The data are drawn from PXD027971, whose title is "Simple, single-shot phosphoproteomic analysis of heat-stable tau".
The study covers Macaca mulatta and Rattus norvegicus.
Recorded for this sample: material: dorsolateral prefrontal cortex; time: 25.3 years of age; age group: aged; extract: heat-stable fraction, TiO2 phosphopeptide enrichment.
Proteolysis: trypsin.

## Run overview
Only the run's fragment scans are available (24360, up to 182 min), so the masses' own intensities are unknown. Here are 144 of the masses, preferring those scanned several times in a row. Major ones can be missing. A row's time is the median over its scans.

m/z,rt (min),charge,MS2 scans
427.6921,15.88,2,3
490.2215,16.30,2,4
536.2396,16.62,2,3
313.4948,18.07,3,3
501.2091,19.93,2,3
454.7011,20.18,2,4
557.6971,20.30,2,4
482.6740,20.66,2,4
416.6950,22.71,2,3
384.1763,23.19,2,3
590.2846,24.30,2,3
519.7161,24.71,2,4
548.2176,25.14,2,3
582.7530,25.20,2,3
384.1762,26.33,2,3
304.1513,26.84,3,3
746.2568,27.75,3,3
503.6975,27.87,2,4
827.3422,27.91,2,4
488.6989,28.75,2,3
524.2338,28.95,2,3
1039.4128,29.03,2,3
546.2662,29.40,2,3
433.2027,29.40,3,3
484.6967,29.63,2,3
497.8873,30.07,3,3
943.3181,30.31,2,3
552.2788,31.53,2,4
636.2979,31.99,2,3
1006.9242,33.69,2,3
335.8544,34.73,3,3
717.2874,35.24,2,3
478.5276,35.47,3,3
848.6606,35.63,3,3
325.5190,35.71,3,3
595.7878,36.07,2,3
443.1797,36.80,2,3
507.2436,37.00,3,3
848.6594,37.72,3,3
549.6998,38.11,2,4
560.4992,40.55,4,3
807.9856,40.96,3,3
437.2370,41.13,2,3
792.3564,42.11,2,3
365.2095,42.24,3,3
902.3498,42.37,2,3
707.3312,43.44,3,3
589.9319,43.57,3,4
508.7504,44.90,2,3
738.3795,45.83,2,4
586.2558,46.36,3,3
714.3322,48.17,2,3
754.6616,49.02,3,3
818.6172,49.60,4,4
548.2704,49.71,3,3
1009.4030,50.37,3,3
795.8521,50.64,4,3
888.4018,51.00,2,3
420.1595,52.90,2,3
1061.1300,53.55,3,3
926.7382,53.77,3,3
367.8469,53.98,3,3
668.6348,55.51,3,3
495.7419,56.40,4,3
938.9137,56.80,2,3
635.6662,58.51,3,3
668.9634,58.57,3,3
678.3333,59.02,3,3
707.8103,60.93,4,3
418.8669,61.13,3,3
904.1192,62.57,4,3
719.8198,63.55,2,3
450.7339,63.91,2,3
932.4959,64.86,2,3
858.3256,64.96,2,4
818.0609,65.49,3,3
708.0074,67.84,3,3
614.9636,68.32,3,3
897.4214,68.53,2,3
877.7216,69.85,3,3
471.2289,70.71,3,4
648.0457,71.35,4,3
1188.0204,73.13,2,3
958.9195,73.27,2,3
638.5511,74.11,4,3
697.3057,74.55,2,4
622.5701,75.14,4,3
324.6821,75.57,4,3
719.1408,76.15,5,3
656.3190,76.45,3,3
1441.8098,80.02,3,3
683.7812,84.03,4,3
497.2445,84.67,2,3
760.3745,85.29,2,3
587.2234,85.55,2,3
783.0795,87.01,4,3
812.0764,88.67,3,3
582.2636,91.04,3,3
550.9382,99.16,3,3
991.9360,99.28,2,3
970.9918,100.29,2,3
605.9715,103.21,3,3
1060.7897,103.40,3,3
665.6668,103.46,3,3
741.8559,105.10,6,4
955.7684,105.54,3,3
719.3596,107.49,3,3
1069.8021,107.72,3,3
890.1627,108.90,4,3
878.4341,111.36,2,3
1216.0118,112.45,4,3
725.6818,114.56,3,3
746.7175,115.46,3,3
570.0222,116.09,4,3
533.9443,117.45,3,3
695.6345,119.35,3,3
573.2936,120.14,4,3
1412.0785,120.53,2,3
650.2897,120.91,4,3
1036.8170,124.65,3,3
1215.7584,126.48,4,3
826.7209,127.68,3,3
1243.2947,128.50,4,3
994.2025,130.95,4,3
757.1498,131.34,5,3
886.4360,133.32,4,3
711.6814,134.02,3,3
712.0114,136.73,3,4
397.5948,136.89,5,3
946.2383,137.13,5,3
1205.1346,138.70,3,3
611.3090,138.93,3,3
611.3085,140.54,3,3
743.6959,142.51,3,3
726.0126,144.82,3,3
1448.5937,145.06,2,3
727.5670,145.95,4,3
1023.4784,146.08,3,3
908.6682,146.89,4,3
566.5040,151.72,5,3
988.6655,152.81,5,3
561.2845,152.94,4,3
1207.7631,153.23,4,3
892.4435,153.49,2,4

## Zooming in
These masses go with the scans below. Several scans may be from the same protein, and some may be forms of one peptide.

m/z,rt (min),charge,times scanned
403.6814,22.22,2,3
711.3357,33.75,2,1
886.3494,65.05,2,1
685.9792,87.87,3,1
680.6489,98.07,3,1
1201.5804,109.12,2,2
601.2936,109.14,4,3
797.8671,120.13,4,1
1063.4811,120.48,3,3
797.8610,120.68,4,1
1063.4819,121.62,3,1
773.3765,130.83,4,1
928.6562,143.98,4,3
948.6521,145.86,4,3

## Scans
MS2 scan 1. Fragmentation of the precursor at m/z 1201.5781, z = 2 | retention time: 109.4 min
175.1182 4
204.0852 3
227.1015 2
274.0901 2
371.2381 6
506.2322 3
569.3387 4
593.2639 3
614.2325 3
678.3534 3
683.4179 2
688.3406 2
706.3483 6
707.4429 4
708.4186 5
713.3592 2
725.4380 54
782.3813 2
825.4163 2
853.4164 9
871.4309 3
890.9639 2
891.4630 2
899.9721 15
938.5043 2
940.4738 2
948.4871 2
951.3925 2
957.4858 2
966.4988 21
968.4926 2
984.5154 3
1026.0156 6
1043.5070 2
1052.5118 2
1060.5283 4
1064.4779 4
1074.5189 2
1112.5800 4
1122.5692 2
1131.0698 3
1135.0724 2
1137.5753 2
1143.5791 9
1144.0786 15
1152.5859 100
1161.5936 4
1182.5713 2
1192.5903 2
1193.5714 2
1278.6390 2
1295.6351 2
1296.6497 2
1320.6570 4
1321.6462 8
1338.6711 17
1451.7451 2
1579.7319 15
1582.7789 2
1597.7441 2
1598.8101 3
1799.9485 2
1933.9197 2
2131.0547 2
What it could be:
#1 ALS[Phospho]HDSIFIPESGQDPTRPVR	high, 99%
Protein: CRACD like (CRACDL, A0A1D5Q703)
What each peak is:
ion	m/z
y1	175.12
internal PE	227.10
y3	371.24
b5-98	506.23
b6-98	593.26
b7-98	706.35
y6-17	708.42
y6	725.44
b8-98	853.42
y16-18^2	890.96
y16-17^2	891.46
y16^2	899.97
y17-18^2	948.49
b8	951.39
y17^2	957.49
b9-98	966.50
y18^2	1026.02
y19-98^2	1060.53
b9	1064.48
y10	1112.58
precursor-98^2	1152.59
y12-18	1320.66
y12-17	1321.65
y12	1338.67
y13	1451.75
b15-98	1579.73
y14	1598.81
b18-98	1933.92

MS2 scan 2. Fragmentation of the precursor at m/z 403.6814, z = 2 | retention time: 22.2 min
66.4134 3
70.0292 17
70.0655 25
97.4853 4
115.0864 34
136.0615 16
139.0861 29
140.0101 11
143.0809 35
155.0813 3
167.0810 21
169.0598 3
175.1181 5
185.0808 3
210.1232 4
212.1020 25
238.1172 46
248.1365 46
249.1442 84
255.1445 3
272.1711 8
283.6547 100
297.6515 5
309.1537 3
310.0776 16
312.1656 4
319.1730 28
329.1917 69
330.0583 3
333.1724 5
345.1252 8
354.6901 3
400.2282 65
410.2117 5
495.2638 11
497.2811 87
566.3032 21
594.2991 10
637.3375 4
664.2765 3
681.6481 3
What it could be:
#1 AAS[Phospho]PAGPR	high, 99%
Protein: CRACD like (CRACDL, A0A1D5Q703)
What each peak is:
ion	m/z
imm. P	70.07
a2	115.09
b2	143.08
internal GP	155.08
y1	175.12
b3-98	212.10
y5^2	249.14
y2-17	255.14
y2	272.17
y6-98^2	283.65
b4-98	309.15
b3	310.08
y3-17	312.17
y7-98^2	319.17
y3	329.19
precursor-98^2	354.69
y4	400.23
y5	497.28
y6-98	566.30
y7-98	637.34
y6	664.28

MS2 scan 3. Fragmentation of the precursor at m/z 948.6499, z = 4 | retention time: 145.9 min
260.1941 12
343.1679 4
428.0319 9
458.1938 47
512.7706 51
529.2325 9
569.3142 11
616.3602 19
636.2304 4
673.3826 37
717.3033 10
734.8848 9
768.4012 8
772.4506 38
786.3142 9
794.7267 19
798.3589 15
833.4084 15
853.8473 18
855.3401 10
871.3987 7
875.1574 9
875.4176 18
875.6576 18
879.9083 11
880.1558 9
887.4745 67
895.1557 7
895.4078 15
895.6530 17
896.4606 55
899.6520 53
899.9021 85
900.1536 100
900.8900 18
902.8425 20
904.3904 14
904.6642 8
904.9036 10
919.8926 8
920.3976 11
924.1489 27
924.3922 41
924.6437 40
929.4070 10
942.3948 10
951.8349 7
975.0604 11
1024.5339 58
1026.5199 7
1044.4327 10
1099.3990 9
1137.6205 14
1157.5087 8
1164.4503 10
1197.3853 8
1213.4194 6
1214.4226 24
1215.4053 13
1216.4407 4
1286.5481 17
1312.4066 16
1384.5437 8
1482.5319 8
What it could be:
#1 RGEDAGMS[Phospho]S[Phospho]EDDGLPRS[Phospho]PPEMSLLHDVGPGTTIK	fairly high, 95%
Protein: CRACD like (CRACDL, A0A1D5Q703)
What each peak is:
ion	m/z
y2	260.19
b3	343.17
b4	458.19
y10^2	512.77
b5	529.23
y11^2	569.31
y6	616.36
y7	673.38
b7	717.30
y14^2	734.88
y8	772.45
b8-98	786.31
y22^3	794.73
y9	887.47
y17^2	896.46
precursor-98^4	924.15
precursor-98^4 iso1	924.39
precursor-98^4 iso2	924.64
b17-98^2	951.83
y10	1024.53
y11	1137.62
b11-98	1197.39
b12-98	1312.41

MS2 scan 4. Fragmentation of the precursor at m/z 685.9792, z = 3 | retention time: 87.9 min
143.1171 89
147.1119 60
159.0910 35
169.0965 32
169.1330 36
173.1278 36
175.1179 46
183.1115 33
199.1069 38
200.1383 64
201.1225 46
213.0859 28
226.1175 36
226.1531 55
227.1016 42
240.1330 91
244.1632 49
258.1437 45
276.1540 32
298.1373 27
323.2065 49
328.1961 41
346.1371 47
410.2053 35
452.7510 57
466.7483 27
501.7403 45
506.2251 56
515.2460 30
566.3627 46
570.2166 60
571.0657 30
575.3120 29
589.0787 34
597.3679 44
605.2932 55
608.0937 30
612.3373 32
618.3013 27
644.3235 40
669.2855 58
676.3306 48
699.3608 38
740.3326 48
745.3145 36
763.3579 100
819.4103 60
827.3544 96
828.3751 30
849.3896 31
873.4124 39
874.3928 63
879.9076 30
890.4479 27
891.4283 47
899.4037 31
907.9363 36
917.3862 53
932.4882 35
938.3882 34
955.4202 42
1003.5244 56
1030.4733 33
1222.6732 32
What it could be:
#1 GIS[Phospho]LSHQNLAQSAVM[Oxidation]M[Oxidation]EK	medium, 80%
#2 GISLS[Phospho]HQNLAQSAVM[Oxidation]M[Oxidation]EK	very low, 20%
Localization is not certain.
Protein: CRACD like (CRACDL, A0A1D5Q703)
What each peak is, taking the likeliest candidate:
ion	m/z
a2	143.12
y1	147.11
b3-98	240.13
y2-18	258.14
y2	276.15
b8-98^2	410.21
b9-98^2	466.75
y4-64	506.23
y4	570.22
y5-64	605.29
y11-18^2	618.30
y5	669.29
y6-64	676.33
y6	740.33
y7-64	763.36
b8-98	819.41
y7	827.35
b8	917.39
b9-98	932.49
y8-17	938.39
y8	955.42
b10-98	1003.52
b9	1030.47

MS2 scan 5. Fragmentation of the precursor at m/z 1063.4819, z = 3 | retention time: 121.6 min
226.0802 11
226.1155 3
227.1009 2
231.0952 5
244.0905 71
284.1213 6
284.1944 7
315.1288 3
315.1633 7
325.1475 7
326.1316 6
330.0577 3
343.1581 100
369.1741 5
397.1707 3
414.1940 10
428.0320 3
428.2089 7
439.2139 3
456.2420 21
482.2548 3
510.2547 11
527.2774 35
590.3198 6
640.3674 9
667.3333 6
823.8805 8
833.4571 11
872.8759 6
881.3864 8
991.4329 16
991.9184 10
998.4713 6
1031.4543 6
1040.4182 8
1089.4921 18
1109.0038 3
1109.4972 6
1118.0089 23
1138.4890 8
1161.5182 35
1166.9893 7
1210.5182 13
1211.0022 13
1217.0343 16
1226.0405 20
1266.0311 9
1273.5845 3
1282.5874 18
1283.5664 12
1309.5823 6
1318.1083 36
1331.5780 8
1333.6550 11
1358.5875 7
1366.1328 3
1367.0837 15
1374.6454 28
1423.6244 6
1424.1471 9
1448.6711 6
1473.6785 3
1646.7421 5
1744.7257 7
What it could be:
#1 NEVIAIESGPVGYDS[Phospho]EDELEESRGTLGSR	high, 99%
Protein: CRACD like (CRACDL, A0A1D5Q703)
What each peak is:
ion	m/z
b2-18	226.08
b2	244.09
internal VIA	284.19
a3	315.16
b3-18	325.15
b3-17	326.13
b3	343.16
b4-17	439.21
b4	456.24
b5-17	510.25
b5	527.28
y6	590.32
b6	640.37
y12^2	667.33
y15-98^2	823.88
y8	833.46
y15^2	872.88
y16-98^2	881.39
y18-98^2	991.43
y18^2	1040.42
y20-98^2	1089.49
y21-98^2	1118.01
y20^2	1138.49
y22-98^2	1161.52
y21^2	1166.99
y22^2	1210.52
y23-98^2	1226.04
y23-18^2	1266.03
y24-98^2	1282.59
y25-98^2	1318.11
y24^2	1331.58
y12	1333.66
y25-17^2	1358.59
y25^2	1367.08
y26-98^2	1374.65
y26^2	1423.62
y13	1448.67
y15-98	1646.74
y15	1744.73

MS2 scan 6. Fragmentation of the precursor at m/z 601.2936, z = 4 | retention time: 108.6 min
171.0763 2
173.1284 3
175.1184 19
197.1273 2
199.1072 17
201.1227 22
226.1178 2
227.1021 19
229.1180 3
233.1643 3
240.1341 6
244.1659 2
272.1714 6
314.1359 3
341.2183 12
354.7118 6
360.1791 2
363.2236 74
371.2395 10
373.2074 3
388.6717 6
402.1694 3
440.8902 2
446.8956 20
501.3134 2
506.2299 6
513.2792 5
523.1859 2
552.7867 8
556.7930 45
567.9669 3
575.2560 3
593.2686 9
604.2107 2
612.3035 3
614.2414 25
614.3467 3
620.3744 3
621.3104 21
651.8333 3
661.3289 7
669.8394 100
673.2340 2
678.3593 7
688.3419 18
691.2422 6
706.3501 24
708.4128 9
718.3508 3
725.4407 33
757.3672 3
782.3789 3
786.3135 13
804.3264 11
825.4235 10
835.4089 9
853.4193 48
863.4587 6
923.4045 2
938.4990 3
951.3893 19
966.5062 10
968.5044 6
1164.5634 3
Same neutral mass as scan 1, at another charge. Shared peaks include scan 1's b8, y1, y3 and y6.
What it could be:
#1 ALS[Phospho]HDSIFIPESGQDPTRPVR	high, 98%
Protein: CRACD like (CRACDL, A0A1D5Q703)
What each peak is:
ion	m/z
internal SI-28	173.13
y1	175.12
internal PV	197.13
internal PT	199.11
internal SI	201.12
internal PE	227.10
internal PES	314.14
y6-17^2	354.71
y6^2	363.22
y3	371.24
y12^3	446.90
b5-98	506.23
y9^2	513.28
y10^2	556.79
b6-98	593.27
b5	604.21
y11-18^2	612.30
internal PESGQD	614.24
y11^2	621.31
y12-17^2	661.33
y12^2	669.84
b6-18	673.23
b6	691.24
b7-98	706.35
y6-17	708.41
y6	725.44
b7-18	786.31
b7	804.33
b8-98	853.42
a8	923.40
b8	951.39
b9-98	966.51

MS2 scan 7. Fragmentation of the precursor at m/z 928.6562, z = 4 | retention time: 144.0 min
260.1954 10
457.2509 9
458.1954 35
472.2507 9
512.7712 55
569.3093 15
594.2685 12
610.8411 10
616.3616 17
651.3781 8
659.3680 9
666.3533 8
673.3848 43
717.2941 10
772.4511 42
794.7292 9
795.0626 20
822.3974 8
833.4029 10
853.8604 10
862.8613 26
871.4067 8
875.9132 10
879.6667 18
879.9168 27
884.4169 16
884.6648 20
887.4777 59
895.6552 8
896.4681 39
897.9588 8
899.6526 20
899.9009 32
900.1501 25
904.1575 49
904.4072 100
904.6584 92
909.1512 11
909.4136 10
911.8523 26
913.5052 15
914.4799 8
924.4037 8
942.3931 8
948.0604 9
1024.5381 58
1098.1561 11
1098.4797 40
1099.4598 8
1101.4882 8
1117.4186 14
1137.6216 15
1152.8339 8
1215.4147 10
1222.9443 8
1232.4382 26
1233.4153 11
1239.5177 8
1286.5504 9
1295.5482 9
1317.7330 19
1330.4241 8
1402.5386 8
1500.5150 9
Against scan 3, this peptide measures about 79.97 Da lighter. Recurring here: that scan's y8, y9, y10, y10^2, y11, y11^2, y17^2 and y22^3.
What it could be:
#1 RGEDAGMS[Phospho]SEDDGLPRS[Phospho]PPEMSLLHDVGPGTTIK	low, 55%
#2 RGEDAGMSS[Phospho]EDDGLPRS[Phospho]PPEMSLLHDVGPGTTIK	very low, 35%
Localization is not certain.
Protein: CRACD like (CRACDL, A0A1D5Q703)
What each peak is, taking the likeliest candidate:
ion	m/z
y2	260.20
b4	458.20
y10^2	512.77
y11^2	569.31
y6	616.36
y7	673.38
b7	717.29
y8	772.45
y22^3	794.73
y22^3 iso1	795.06
y24^3	871.41
y9	887.48
y17^2	896.47
precursor-98^4	904.16
precursor-98^4 iso1	904.41
precursor-98^4 iso2	904.66
b17-98^2	911.85
precursor-17^4	924.40
y10	1024.54
b11-98	1117.42
y11	1137.62
b22-17^2	1222.94
b12-98	1232.44
b24-98^2	1295.55
b12	1330.42
b14-98	1402.54
b14	1500.52

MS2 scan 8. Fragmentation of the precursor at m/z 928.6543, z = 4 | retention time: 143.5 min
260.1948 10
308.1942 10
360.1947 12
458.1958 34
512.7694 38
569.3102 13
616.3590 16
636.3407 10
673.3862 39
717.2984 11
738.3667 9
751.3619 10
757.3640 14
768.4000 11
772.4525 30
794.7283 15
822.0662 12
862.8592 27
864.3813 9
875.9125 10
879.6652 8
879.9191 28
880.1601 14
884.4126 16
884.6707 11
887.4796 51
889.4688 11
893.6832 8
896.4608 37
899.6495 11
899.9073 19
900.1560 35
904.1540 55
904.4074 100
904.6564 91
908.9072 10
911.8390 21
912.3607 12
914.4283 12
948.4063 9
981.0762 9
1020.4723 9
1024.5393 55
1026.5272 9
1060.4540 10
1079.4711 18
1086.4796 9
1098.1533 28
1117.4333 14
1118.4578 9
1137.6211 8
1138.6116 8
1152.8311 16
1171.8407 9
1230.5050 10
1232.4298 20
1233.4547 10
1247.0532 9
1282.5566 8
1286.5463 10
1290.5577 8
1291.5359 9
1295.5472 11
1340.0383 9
Compared with scan 3, this peptide measures about 79.98 Da lighter. The peaks in common include scan 3's y8, y9, y10, y10^2, y11, y11^2, y17^2 and y22^3.
What it could be:
#1 RGEDAGMS[Phospho]SEDDGLPRS[Phospho]PPEMSLLHDVGPGTTIK	low, 55%
#2 RGEDAGMSS[Phospho]EDDGLPRS[Phospho]PPEMSLLHDVGPGTTIK	very low, 35%
Localization is not certain.
Protein: CRACD like (CRACDL, A0A1D5Q703)
What each peak is, taking the likeliest candidate:
ion	m/z
y2	260.19
b4	458.20
y10^2	512.77
y11^2	569.31
y6	616.36
y7	673.39
b7	717.30
y8	772.45
y22^3	794.73
y9	887.48
y17^2	896.46
precursor-98^4	904.15
precursor-98^4 iso1	904.41
precursor-98^4 iso2	904.66
b17-98^2	911.84
y25^3	914.43
y10	1024.54
y11	1137.62
b12-98	1232.43
b24-98^2	1295.55

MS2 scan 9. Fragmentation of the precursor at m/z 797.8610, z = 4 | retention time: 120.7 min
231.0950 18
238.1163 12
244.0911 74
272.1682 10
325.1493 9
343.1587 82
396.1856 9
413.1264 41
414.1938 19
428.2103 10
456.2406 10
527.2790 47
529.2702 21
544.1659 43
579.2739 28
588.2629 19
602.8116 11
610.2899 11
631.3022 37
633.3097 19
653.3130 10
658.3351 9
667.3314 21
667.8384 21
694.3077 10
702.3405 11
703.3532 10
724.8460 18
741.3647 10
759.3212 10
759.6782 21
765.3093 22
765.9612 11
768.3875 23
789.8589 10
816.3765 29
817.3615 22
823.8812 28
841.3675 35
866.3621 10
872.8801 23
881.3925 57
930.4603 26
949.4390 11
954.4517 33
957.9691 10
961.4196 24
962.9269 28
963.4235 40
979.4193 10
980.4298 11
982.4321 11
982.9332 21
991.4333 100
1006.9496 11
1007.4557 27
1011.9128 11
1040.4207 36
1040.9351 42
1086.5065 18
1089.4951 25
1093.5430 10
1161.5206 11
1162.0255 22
Same neutral mass as scan 5, at another charge. Shared peaks include scan 5's b2, b3, b4, b5, y12^2, y15^2 and y18^2.
What it could be:
#1 NEVIAIESGPVGYDS[Phospho]EDELEESRGTLGSR	fairly high, 90%
Protein: CRACD like (CRACDL, A0A1D5Q703)
What each peak is:
ion	m/z
b2	244.09
b3-18	325.15
b3	343.16
b4	456.24
b5	527.28
y11^2	602.81
y12-18^2	658.34
y12^2	667.33
y12^2 iso1	667.84
y13^2	724.85
y20^3	759.32
y15-98^2	823.88
y15^2	872.88
y16-98^2	881.39
y17-98^2	962.93
y17-98^2 iso1	963.42
y27^3	982.43
y18-98^2	991.43
y17^2	1011.91
y18^2	1040.42
y20-98^2	1089.50
y22-98^2	1161.52
y22-98^2 iso1	1162.03

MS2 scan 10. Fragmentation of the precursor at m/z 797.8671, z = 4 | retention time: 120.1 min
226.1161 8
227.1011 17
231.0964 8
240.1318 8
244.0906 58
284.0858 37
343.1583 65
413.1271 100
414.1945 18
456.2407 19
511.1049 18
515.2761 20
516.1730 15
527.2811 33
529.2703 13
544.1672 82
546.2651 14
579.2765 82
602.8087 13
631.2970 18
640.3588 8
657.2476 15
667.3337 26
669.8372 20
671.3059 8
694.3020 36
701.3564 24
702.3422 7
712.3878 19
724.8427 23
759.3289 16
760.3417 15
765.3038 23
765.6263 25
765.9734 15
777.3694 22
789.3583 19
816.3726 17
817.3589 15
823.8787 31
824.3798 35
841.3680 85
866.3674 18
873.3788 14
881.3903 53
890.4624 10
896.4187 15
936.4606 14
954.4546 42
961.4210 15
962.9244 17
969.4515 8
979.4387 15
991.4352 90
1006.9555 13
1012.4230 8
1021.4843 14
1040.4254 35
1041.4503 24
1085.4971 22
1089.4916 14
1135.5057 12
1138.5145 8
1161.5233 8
The same neutral mass as scan 5, in a different charge state. Shared peaks include that scan's b2, b3, b4, b5, b6, y12^2 and y18^2.
What it could be:
#1 NEVIAIESGPVGYDS[Phospho]EDELEESRGTLGSR	fairly high, 90%
Protein: CRACD like (CRACDL, A0A1D5Q703)
What each peak is:
ion	m/z
b2	244.09
b3	343.16
b4	456.24
b5	527.28
y10^2	546.27
y11^2	602.81
b6	640.36
y12^2	667.33
y13^2	724.84
y20^3	759.33
y14^2	789.36
y15-98^2	823.88
y15-98^2 iso1	824.38
y16-98^2	881.39
b9-17	896.42
y17-98^2	962.92
y18-98^2	991.44
y18^2	1040.43
y20-98^2	1089.49
y22-98^2	1161.52

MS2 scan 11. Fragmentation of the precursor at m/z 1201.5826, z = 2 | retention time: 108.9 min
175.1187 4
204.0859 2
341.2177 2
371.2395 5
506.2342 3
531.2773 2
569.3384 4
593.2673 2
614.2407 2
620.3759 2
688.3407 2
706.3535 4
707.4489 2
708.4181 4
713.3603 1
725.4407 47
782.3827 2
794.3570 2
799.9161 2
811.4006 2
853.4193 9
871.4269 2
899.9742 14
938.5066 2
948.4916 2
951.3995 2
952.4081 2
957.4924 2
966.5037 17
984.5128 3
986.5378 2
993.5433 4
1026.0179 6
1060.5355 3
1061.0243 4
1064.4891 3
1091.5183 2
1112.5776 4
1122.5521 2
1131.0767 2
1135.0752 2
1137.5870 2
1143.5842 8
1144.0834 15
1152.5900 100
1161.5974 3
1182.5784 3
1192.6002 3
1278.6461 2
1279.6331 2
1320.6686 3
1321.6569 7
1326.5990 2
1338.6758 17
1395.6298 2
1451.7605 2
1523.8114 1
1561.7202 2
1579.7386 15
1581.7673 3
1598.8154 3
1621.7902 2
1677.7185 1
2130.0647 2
The same neutral mass as scan 6, at another charge and at about the same time. Recurring here: that scan's b8, y1, y3 and y6.
What it could be:
#1 ALS[Phospho]HDSIFIPESGQDPTRPVR	high, 99%
Protein: CRACD like (CRACDL, A0A1D5Q703)
What each peak is:
ion	m/z
y1	175.12
y3	371.24
b5-98	506.23
b6-98	593.27
internal PESGQD	614.24
b7-98	706.35
y6-17	708.42
y6	725.44
y14^2	799.92
b8-98	853.42
y16^2	899.97
y17-18^2	948.49
b8	951.40
b8 iso1	952.41
y17^2	957.49
b9-98	966.50
y18^2	1026.02
y19-98^2	1060.54
b9	1064.49
y10	1112.58
precursor-98^2	1152.59
b11-98	1192.60
b12-98	1279.63
y12-18	1320.67
y12-17	1321.66
y12	1338.68
y13	1451.76
b15-98	1579.74
y14	1598.82
b15	1677.72
b20-98	2130.06

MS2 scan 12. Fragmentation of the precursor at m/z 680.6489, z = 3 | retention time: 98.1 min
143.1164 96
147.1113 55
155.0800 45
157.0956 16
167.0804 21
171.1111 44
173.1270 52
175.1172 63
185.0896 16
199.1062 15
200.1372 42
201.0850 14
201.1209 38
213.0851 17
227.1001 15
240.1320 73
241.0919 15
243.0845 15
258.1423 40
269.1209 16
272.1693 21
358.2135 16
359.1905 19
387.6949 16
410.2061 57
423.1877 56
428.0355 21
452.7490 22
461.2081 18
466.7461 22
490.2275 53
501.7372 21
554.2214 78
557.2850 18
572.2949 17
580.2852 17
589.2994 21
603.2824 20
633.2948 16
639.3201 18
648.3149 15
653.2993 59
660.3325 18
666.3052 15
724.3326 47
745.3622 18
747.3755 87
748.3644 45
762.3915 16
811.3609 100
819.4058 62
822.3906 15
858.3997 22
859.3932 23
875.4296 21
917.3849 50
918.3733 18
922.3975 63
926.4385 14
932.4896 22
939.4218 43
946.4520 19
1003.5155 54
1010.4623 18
What it could be:
#1 GIS[Phospho]LSHQNLAQSAVMM[Oxidation]EK	medium, 80%
#2 GISLS[Phospho]HQNLAQSAVMM[Oxidation]EK	very low, 15%
Localization is not certain.
Protein: CRACD like (CRACDL, A0A1D5Q703)
What each peak is, taking the likeliest candidate:
ion	m/z
a2	143.12
y1	147.11
b2	171.11
internal LS-28	173.13
internal LS	201.12
b3-98	240.13
y2-18	258.14
y3-64	359.19
b8-98^2	410.21
y3	423.19
y8-18^2	461.21
b9-98^2	466.75
y4-64	490.23
y4	554.22
y5-64	589.30
y5	653.30
y6-64	660.33
y6	724.33
y7	811.36
b8-98	819.41
b8	917.38
y8-17	922.40
b9-98	932.49
y8	939.42
b10-98	1003.52
y9	1010.46

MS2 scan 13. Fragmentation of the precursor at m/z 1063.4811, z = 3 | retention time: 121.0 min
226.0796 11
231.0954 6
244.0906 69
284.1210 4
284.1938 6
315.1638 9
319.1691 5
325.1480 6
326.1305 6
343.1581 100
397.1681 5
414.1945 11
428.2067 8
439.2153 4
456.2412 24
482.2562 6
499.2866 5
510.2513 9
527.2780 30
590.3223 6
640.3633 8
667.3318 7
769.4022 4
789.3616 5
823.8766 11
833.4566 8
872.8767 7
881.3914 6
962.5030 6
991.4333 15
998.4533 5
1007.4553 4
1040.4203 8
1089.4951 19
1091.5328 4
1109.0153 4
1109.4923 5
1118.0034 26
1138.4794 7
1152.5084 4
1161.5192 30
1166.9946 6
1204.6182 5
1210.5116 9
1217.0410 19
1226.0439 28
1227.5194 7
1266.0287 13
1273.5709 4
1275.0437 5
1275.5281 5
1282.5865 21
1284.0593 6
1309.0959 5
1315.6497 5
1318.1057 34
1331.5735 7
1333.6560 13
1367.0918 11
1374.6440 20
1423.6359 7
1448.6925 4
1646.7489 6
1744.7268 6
The same precursor as scan 5. Shared peaks include that scan's y15^2, y18^2, y20^2, y21^2, y22^2, y24^2, y25^2 and y26^2.
What it could be:
#1 NEVIAIESGPVGYDS[Phospho]EDELEESRGTLGSR	high, 99%
Protein: CRACD like (CRACDL, A0A1D5Q703)
What each peak is:
ion	m/z
b2-18	226.08
b2	244.09
internal VIA	284.19
a3	315.16
y3	319.17
b3-18	325.15
b3-17	326.13
b3	343.16
b4-17	439.22
b4	456.24
a5	499.29
b5-17	510.25
b5	527.28
y6	590.32
b6	640.36
y12^2	667.33
b7	769.40
y14^2	789.36
y15-98^2	823.88
y8	833.46
y15^2	872.88
y16-98^2	881.39
y9	962.50
y18-98^2	991.43
y18^2	1040.42
y20-98^2	1089.50
y10	1091.53
y21-98^2	1118.00
y20^2	1138.48
y22-98^2	1161.52
y21^2	1166.99
y11	1204.62
y22^2	1210.51
y23-98^2	1226.04
y23-18^2	1266.03
y23^2	1275.04
y24-98^2	1282.59
y12-18	1315.65
y25-98^2	1318.11
y24^2	1331.57
y12	1333.66
y25^2	1367.09
y26-98^2	1374.64
y26^2	1423.64
y13	1448.69
y15-98	1646.75
y15	1744.73

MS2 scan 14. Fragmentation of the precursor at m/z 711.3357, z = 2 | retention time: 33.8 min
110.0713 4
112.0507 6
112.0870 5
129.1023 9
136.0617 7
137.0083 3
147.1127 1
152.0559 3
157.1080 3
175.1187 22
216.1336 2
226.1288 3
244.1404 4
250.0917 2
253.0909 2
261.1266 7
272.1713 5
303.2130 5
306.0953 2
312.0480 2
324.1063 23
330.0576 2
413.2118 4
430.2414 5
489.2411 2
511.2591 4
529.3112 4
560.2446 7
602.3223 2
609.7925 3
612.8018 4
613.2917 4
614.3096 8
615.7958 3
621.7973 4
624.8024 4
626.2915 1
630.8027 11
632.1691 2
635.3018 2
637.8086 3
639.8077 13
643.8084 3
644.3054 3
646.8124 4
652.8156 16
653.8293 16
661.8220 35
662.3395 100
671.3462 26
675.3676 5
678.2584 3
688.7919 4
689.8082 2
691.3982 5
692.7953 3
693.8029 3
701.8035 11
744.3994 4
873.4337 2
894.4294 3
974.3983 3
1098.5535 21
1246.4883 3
What it could be:
#1 RS[Phospho]PQEAAATPGTR	fairly high, 90%
Protein: CRACD like (CRACDL, A0A1D5Q703)
What each peak is:
ion	m/z
imm. R-17	112.09
y1-18	157.11
y1	175.12
b2-98	226.13
b2-18	306.10
b2	324.11
y4-17	413.21
y4	430.24
y6	602.32
precursor-98^2	662.34
b5	678.26
y8	744.40
y9	873.43
b9-18	974.40
y11	1098.55

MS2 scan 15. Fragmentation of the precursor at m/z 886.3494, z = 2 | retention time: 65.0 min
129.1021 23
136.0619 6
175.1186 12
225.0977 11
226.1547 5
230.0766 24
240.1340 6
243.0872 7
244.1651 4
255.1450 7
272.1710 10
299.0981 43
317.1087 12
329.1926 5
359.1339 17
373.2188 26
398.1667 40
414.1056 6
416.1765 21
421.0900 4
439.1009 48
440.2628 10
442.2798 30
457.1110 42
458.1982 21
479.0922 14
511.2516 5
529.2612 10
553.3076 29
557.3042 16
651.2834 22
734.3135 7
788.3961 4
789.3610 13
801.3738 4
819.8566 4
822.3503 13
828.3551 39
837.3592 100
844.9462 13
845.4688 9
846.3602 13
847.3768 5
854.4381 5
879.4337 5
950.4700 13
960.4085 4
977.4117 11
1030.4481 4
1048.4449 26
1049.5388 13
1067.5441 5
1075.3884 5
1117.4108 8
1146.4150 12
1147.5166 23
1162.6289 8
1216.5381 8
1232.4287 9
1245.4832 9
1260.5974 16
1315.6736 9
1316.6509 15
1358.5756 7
What it could be:
#1 RGEDAGMSS[Phospho]EDDGLPR	low, 50%
#2 RGEDAGMS[Phospho]SEDDGLPR	low, 40%
Localization is not certain.
Protein: CRACD like (CRACDL, A0A1D5Q703)
What each peak is, taking the likeliest candidate:
ion	m/z
y1	175.12
y2-17	255.15
y2	272.17
y4	442.28
b4	458.20
y5	557.30
y7	801.37
precursor-98^2	837.36
b11-98	1117.41

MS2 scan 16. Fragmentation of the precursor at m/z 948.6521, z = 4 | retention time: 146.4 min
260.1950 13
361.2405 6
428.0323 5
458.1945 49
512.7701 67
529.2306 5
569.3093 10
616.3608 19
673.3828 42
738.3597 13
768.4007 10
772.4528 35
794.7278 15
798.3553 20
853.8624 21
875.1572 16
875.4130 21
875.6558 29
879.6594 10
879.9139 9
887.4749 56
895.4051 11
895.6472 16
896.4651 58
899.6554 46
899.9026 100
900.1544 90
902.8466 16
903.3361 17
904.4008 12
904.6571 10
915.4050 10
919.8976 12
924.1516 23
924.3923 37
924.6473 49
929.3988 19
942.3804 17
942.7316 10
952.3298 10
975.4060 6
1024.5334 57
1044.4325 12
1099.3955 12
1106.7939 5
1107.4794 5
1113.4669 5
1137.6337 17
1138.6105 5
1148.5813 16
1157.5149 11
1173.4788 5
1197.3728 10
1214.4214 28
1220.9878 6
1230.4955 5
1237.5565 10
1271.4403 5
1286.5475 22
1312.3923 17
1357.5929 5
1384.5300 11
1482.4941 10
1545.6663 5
The same precursor as scan 3. The peaks in common include scan 3's y8, y9, y10, y10^2, y11, y11^2, y17^2 and y22^3.
What it could be:
#1 RGEDAGMS[Phospho]S[Phospho]EDDGLPRS[Phospho]PPEMSLLHDVGPGTTIK	medium, 80%
Protein: CRACD like (CRACDL, A0A1D5Q703), if the peptide is right
What each peak is:
ion	m/z
y2	260.20
y3	361.24
b4	458.19
y10^2	512.77
b5	529.23
y11^2	569.31
y6	616.36
y7	673.38
y8	772.45
y22^3	794.73
y9	887.47
y17^2	896.47
precursor-98^4	924.15
y10	1024.53
y11	1137.63
b11-98	1197.37
b22^2	1271.44
b12-98	1312.39
b24^2	1384.53
b14-98	1482.49

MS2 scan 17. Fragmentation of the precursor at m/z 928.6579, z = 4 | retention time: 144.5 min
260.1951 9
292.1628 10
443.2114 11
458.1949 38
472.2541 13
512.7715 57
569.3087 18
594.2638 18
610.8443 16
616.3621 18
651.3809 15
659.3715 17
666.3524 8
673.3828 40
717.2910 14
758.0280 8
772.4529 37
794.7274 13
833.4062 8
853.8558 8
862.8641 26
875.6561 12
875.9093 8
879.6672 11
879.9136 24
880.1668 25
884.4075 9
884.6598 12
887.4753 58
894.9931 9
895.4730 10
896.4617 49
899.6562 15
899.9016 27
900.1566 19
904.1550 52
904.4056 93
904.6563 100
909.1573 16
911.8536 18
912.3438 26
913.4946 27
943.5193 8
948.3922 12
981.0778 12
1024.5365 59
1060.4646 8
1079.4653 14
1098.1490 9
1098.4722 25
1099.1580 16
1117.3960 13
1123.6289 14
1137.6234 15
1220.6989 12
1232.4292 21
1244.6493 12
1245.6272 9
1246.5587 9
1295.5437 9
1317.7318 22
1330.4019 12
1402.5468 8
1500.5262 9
Compared with scan 3, this peptide measures about 79.97 Da lighter. Shared peaks include that scan's y8, y9, y10, y10^2, y11, y11^2, y17^2 and y22^3.
What it could be:
#1 RGEDAGMS[Phospho]SEDDGLPRS[Phospho]PPEMSLLHDVGPGTTIK	low, 55%
#2 RGEDAGMSS[Phospho]EDDGLPRS[Phospho]PPEMSLLHDVGPGTTIK	very low, 35%
Localization is not certain.
Protein: CRACD like (CRACDL, A0A1D5Q703)
What each peak is, taking the likeliest candidate:
ion	m/z
y2	260.20
b4	458.19
y10^2	512.77
y11^2	569.31
y6	616.36
y7	673.38
b7	717.29
y8	772.45
y22^3	794.73
y9	887.48
y17^2	896.46
precursor-98^4	904.16
precursor-98^4 iso1	904.41
precursor-98^4 iso2	904.66
b17-98^2	911.85
y10	1024.54
y11	1137.62
b12-98	1232.43
b24-98^2	1295.54
b12	1330.40
b14-98	1402.55
b14	1500.53

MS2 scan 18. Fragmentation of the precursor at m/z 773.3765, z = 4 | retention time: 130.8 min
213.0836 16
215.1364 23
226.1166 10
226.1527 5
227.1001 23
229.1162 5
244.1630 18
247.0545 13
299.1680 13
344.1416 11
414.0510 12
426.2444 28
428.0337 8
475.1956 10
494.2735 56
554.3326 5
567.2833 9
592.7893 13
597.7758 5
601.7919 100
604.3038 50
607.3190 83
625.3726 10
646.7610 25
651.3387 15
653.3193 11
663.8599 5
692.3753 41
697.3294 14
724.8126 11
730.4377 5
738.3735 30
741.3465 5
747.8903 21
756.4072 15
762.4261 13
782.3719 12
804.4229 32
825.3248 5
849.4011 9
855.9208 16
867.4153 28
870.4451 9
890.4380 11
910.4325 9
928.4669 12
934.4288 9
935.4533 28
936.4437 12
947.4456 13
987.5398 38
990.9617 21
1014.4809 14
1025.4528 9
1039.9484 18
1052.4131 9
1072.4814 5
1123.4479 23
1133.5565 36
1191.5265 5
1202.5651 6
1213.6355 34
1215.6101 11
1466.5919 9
What it could be:
#1 SS[Phospho]PAWRSEAALDDLQGLPEPQHAKPGPR	medium, 65%
#2 S[Phospho]SPAWRSEAALDDLQGLPEPQHAKPGPR	very low, 15%
#3 SSPAWRS[Phospho]EAALDDLQGLPEPQHAKPGPR	very low, 10%
Localization is not certain.
Protein: CRACD like (CRACDL, A0A1D5Q703)
What each peak is, taking the likeliest candidate:
ion	m/z
internal LQG	299.17
internal LDD	344.14
y4	426.24
y9^2	494.27
y5	554.33
y11^2	607.32
y6	625.37
y12^2	663.86
y13^2	692.38
b14-98^2	741.35
y14-17^2	747.89
y14^2	756.41
y7	762.43
y15-17^2	804.42
y16^2	870.45
b17-98^2	890.44
y9	987.54
b9	1052.41
b10	1123.45
y11	1213.64
b13	1466.59

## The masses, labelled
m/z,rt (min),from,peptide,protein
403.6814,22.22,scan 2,AAS[Phospho]PAGPR,CRACDL
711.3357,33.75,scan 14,RS[Phospho]PQEAAATPGTR,CRACDL
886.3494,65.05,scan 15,RGEDAGMSS[Phospho]EDDGLPR (site uncertain),CRACDL
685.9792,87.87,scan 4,GIS[Phospho]LSHQNLAQSAVM[Oxidation]M[Oxidation]EK (site uncertain),CRACDL
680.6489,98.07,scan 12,GIS[Phospho]LSHQNLAQSAVMM[Oxidation]EK (site uncertain),CRACDL
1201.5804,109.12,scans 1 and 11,ALS[Phospho]HDSIFIPESGQDPTRPVR,CRACDL
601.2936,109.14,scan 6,ALS[Phospho]HDSIFIPESGQDPTRPVR,CRACDL
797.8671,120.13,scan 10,NEVIAIESGPVGYDS[Phospho]EDELEESRGTLGSR,CRACDL
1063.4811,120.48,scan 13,NEVIAIESGPVGYDS[Phospho]EDELEESRGTLGSR,CRACDL
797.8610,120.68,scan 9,NEVIAIESGPVGYDS[Phospho]EDELEESRGTLGSR,CRACDL
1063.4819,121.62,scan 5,NEVIAIESGPVGYDS[Phospho]EDELEESRGTLGSR,CRACDL
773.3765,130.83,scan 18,SS[Phospho]PAWRSEAALDDLQGLPEPQHAKPGPR (site uncertain),CRACDL
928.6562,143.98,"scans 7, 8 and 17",RGEDAGMS[Phospho]SEDDGLPRS[Phospho]PPEMSLLHDVGPGTTIK (site uncertain),CRACDL
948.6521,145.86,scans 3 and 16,RGEDAGMS[Phospho]S[Phospho]EDDGLPRS[Phospho]PPEMSLLHDVGPGTTIK,CRACDL

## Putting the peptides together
- Scans 1, 2, 3, 4, 5, 6, 7, 8, 9, 10, 11, 12, 13, 14, 15, 17 and 18: 8 peptides of CRACD like (CRACDL, A0A1D5Q703). These scans cover residues 89-138, 175-208, 702-729, 743-763 and 1001-1018 of its 1055 residues. Scan 16 may belong here too.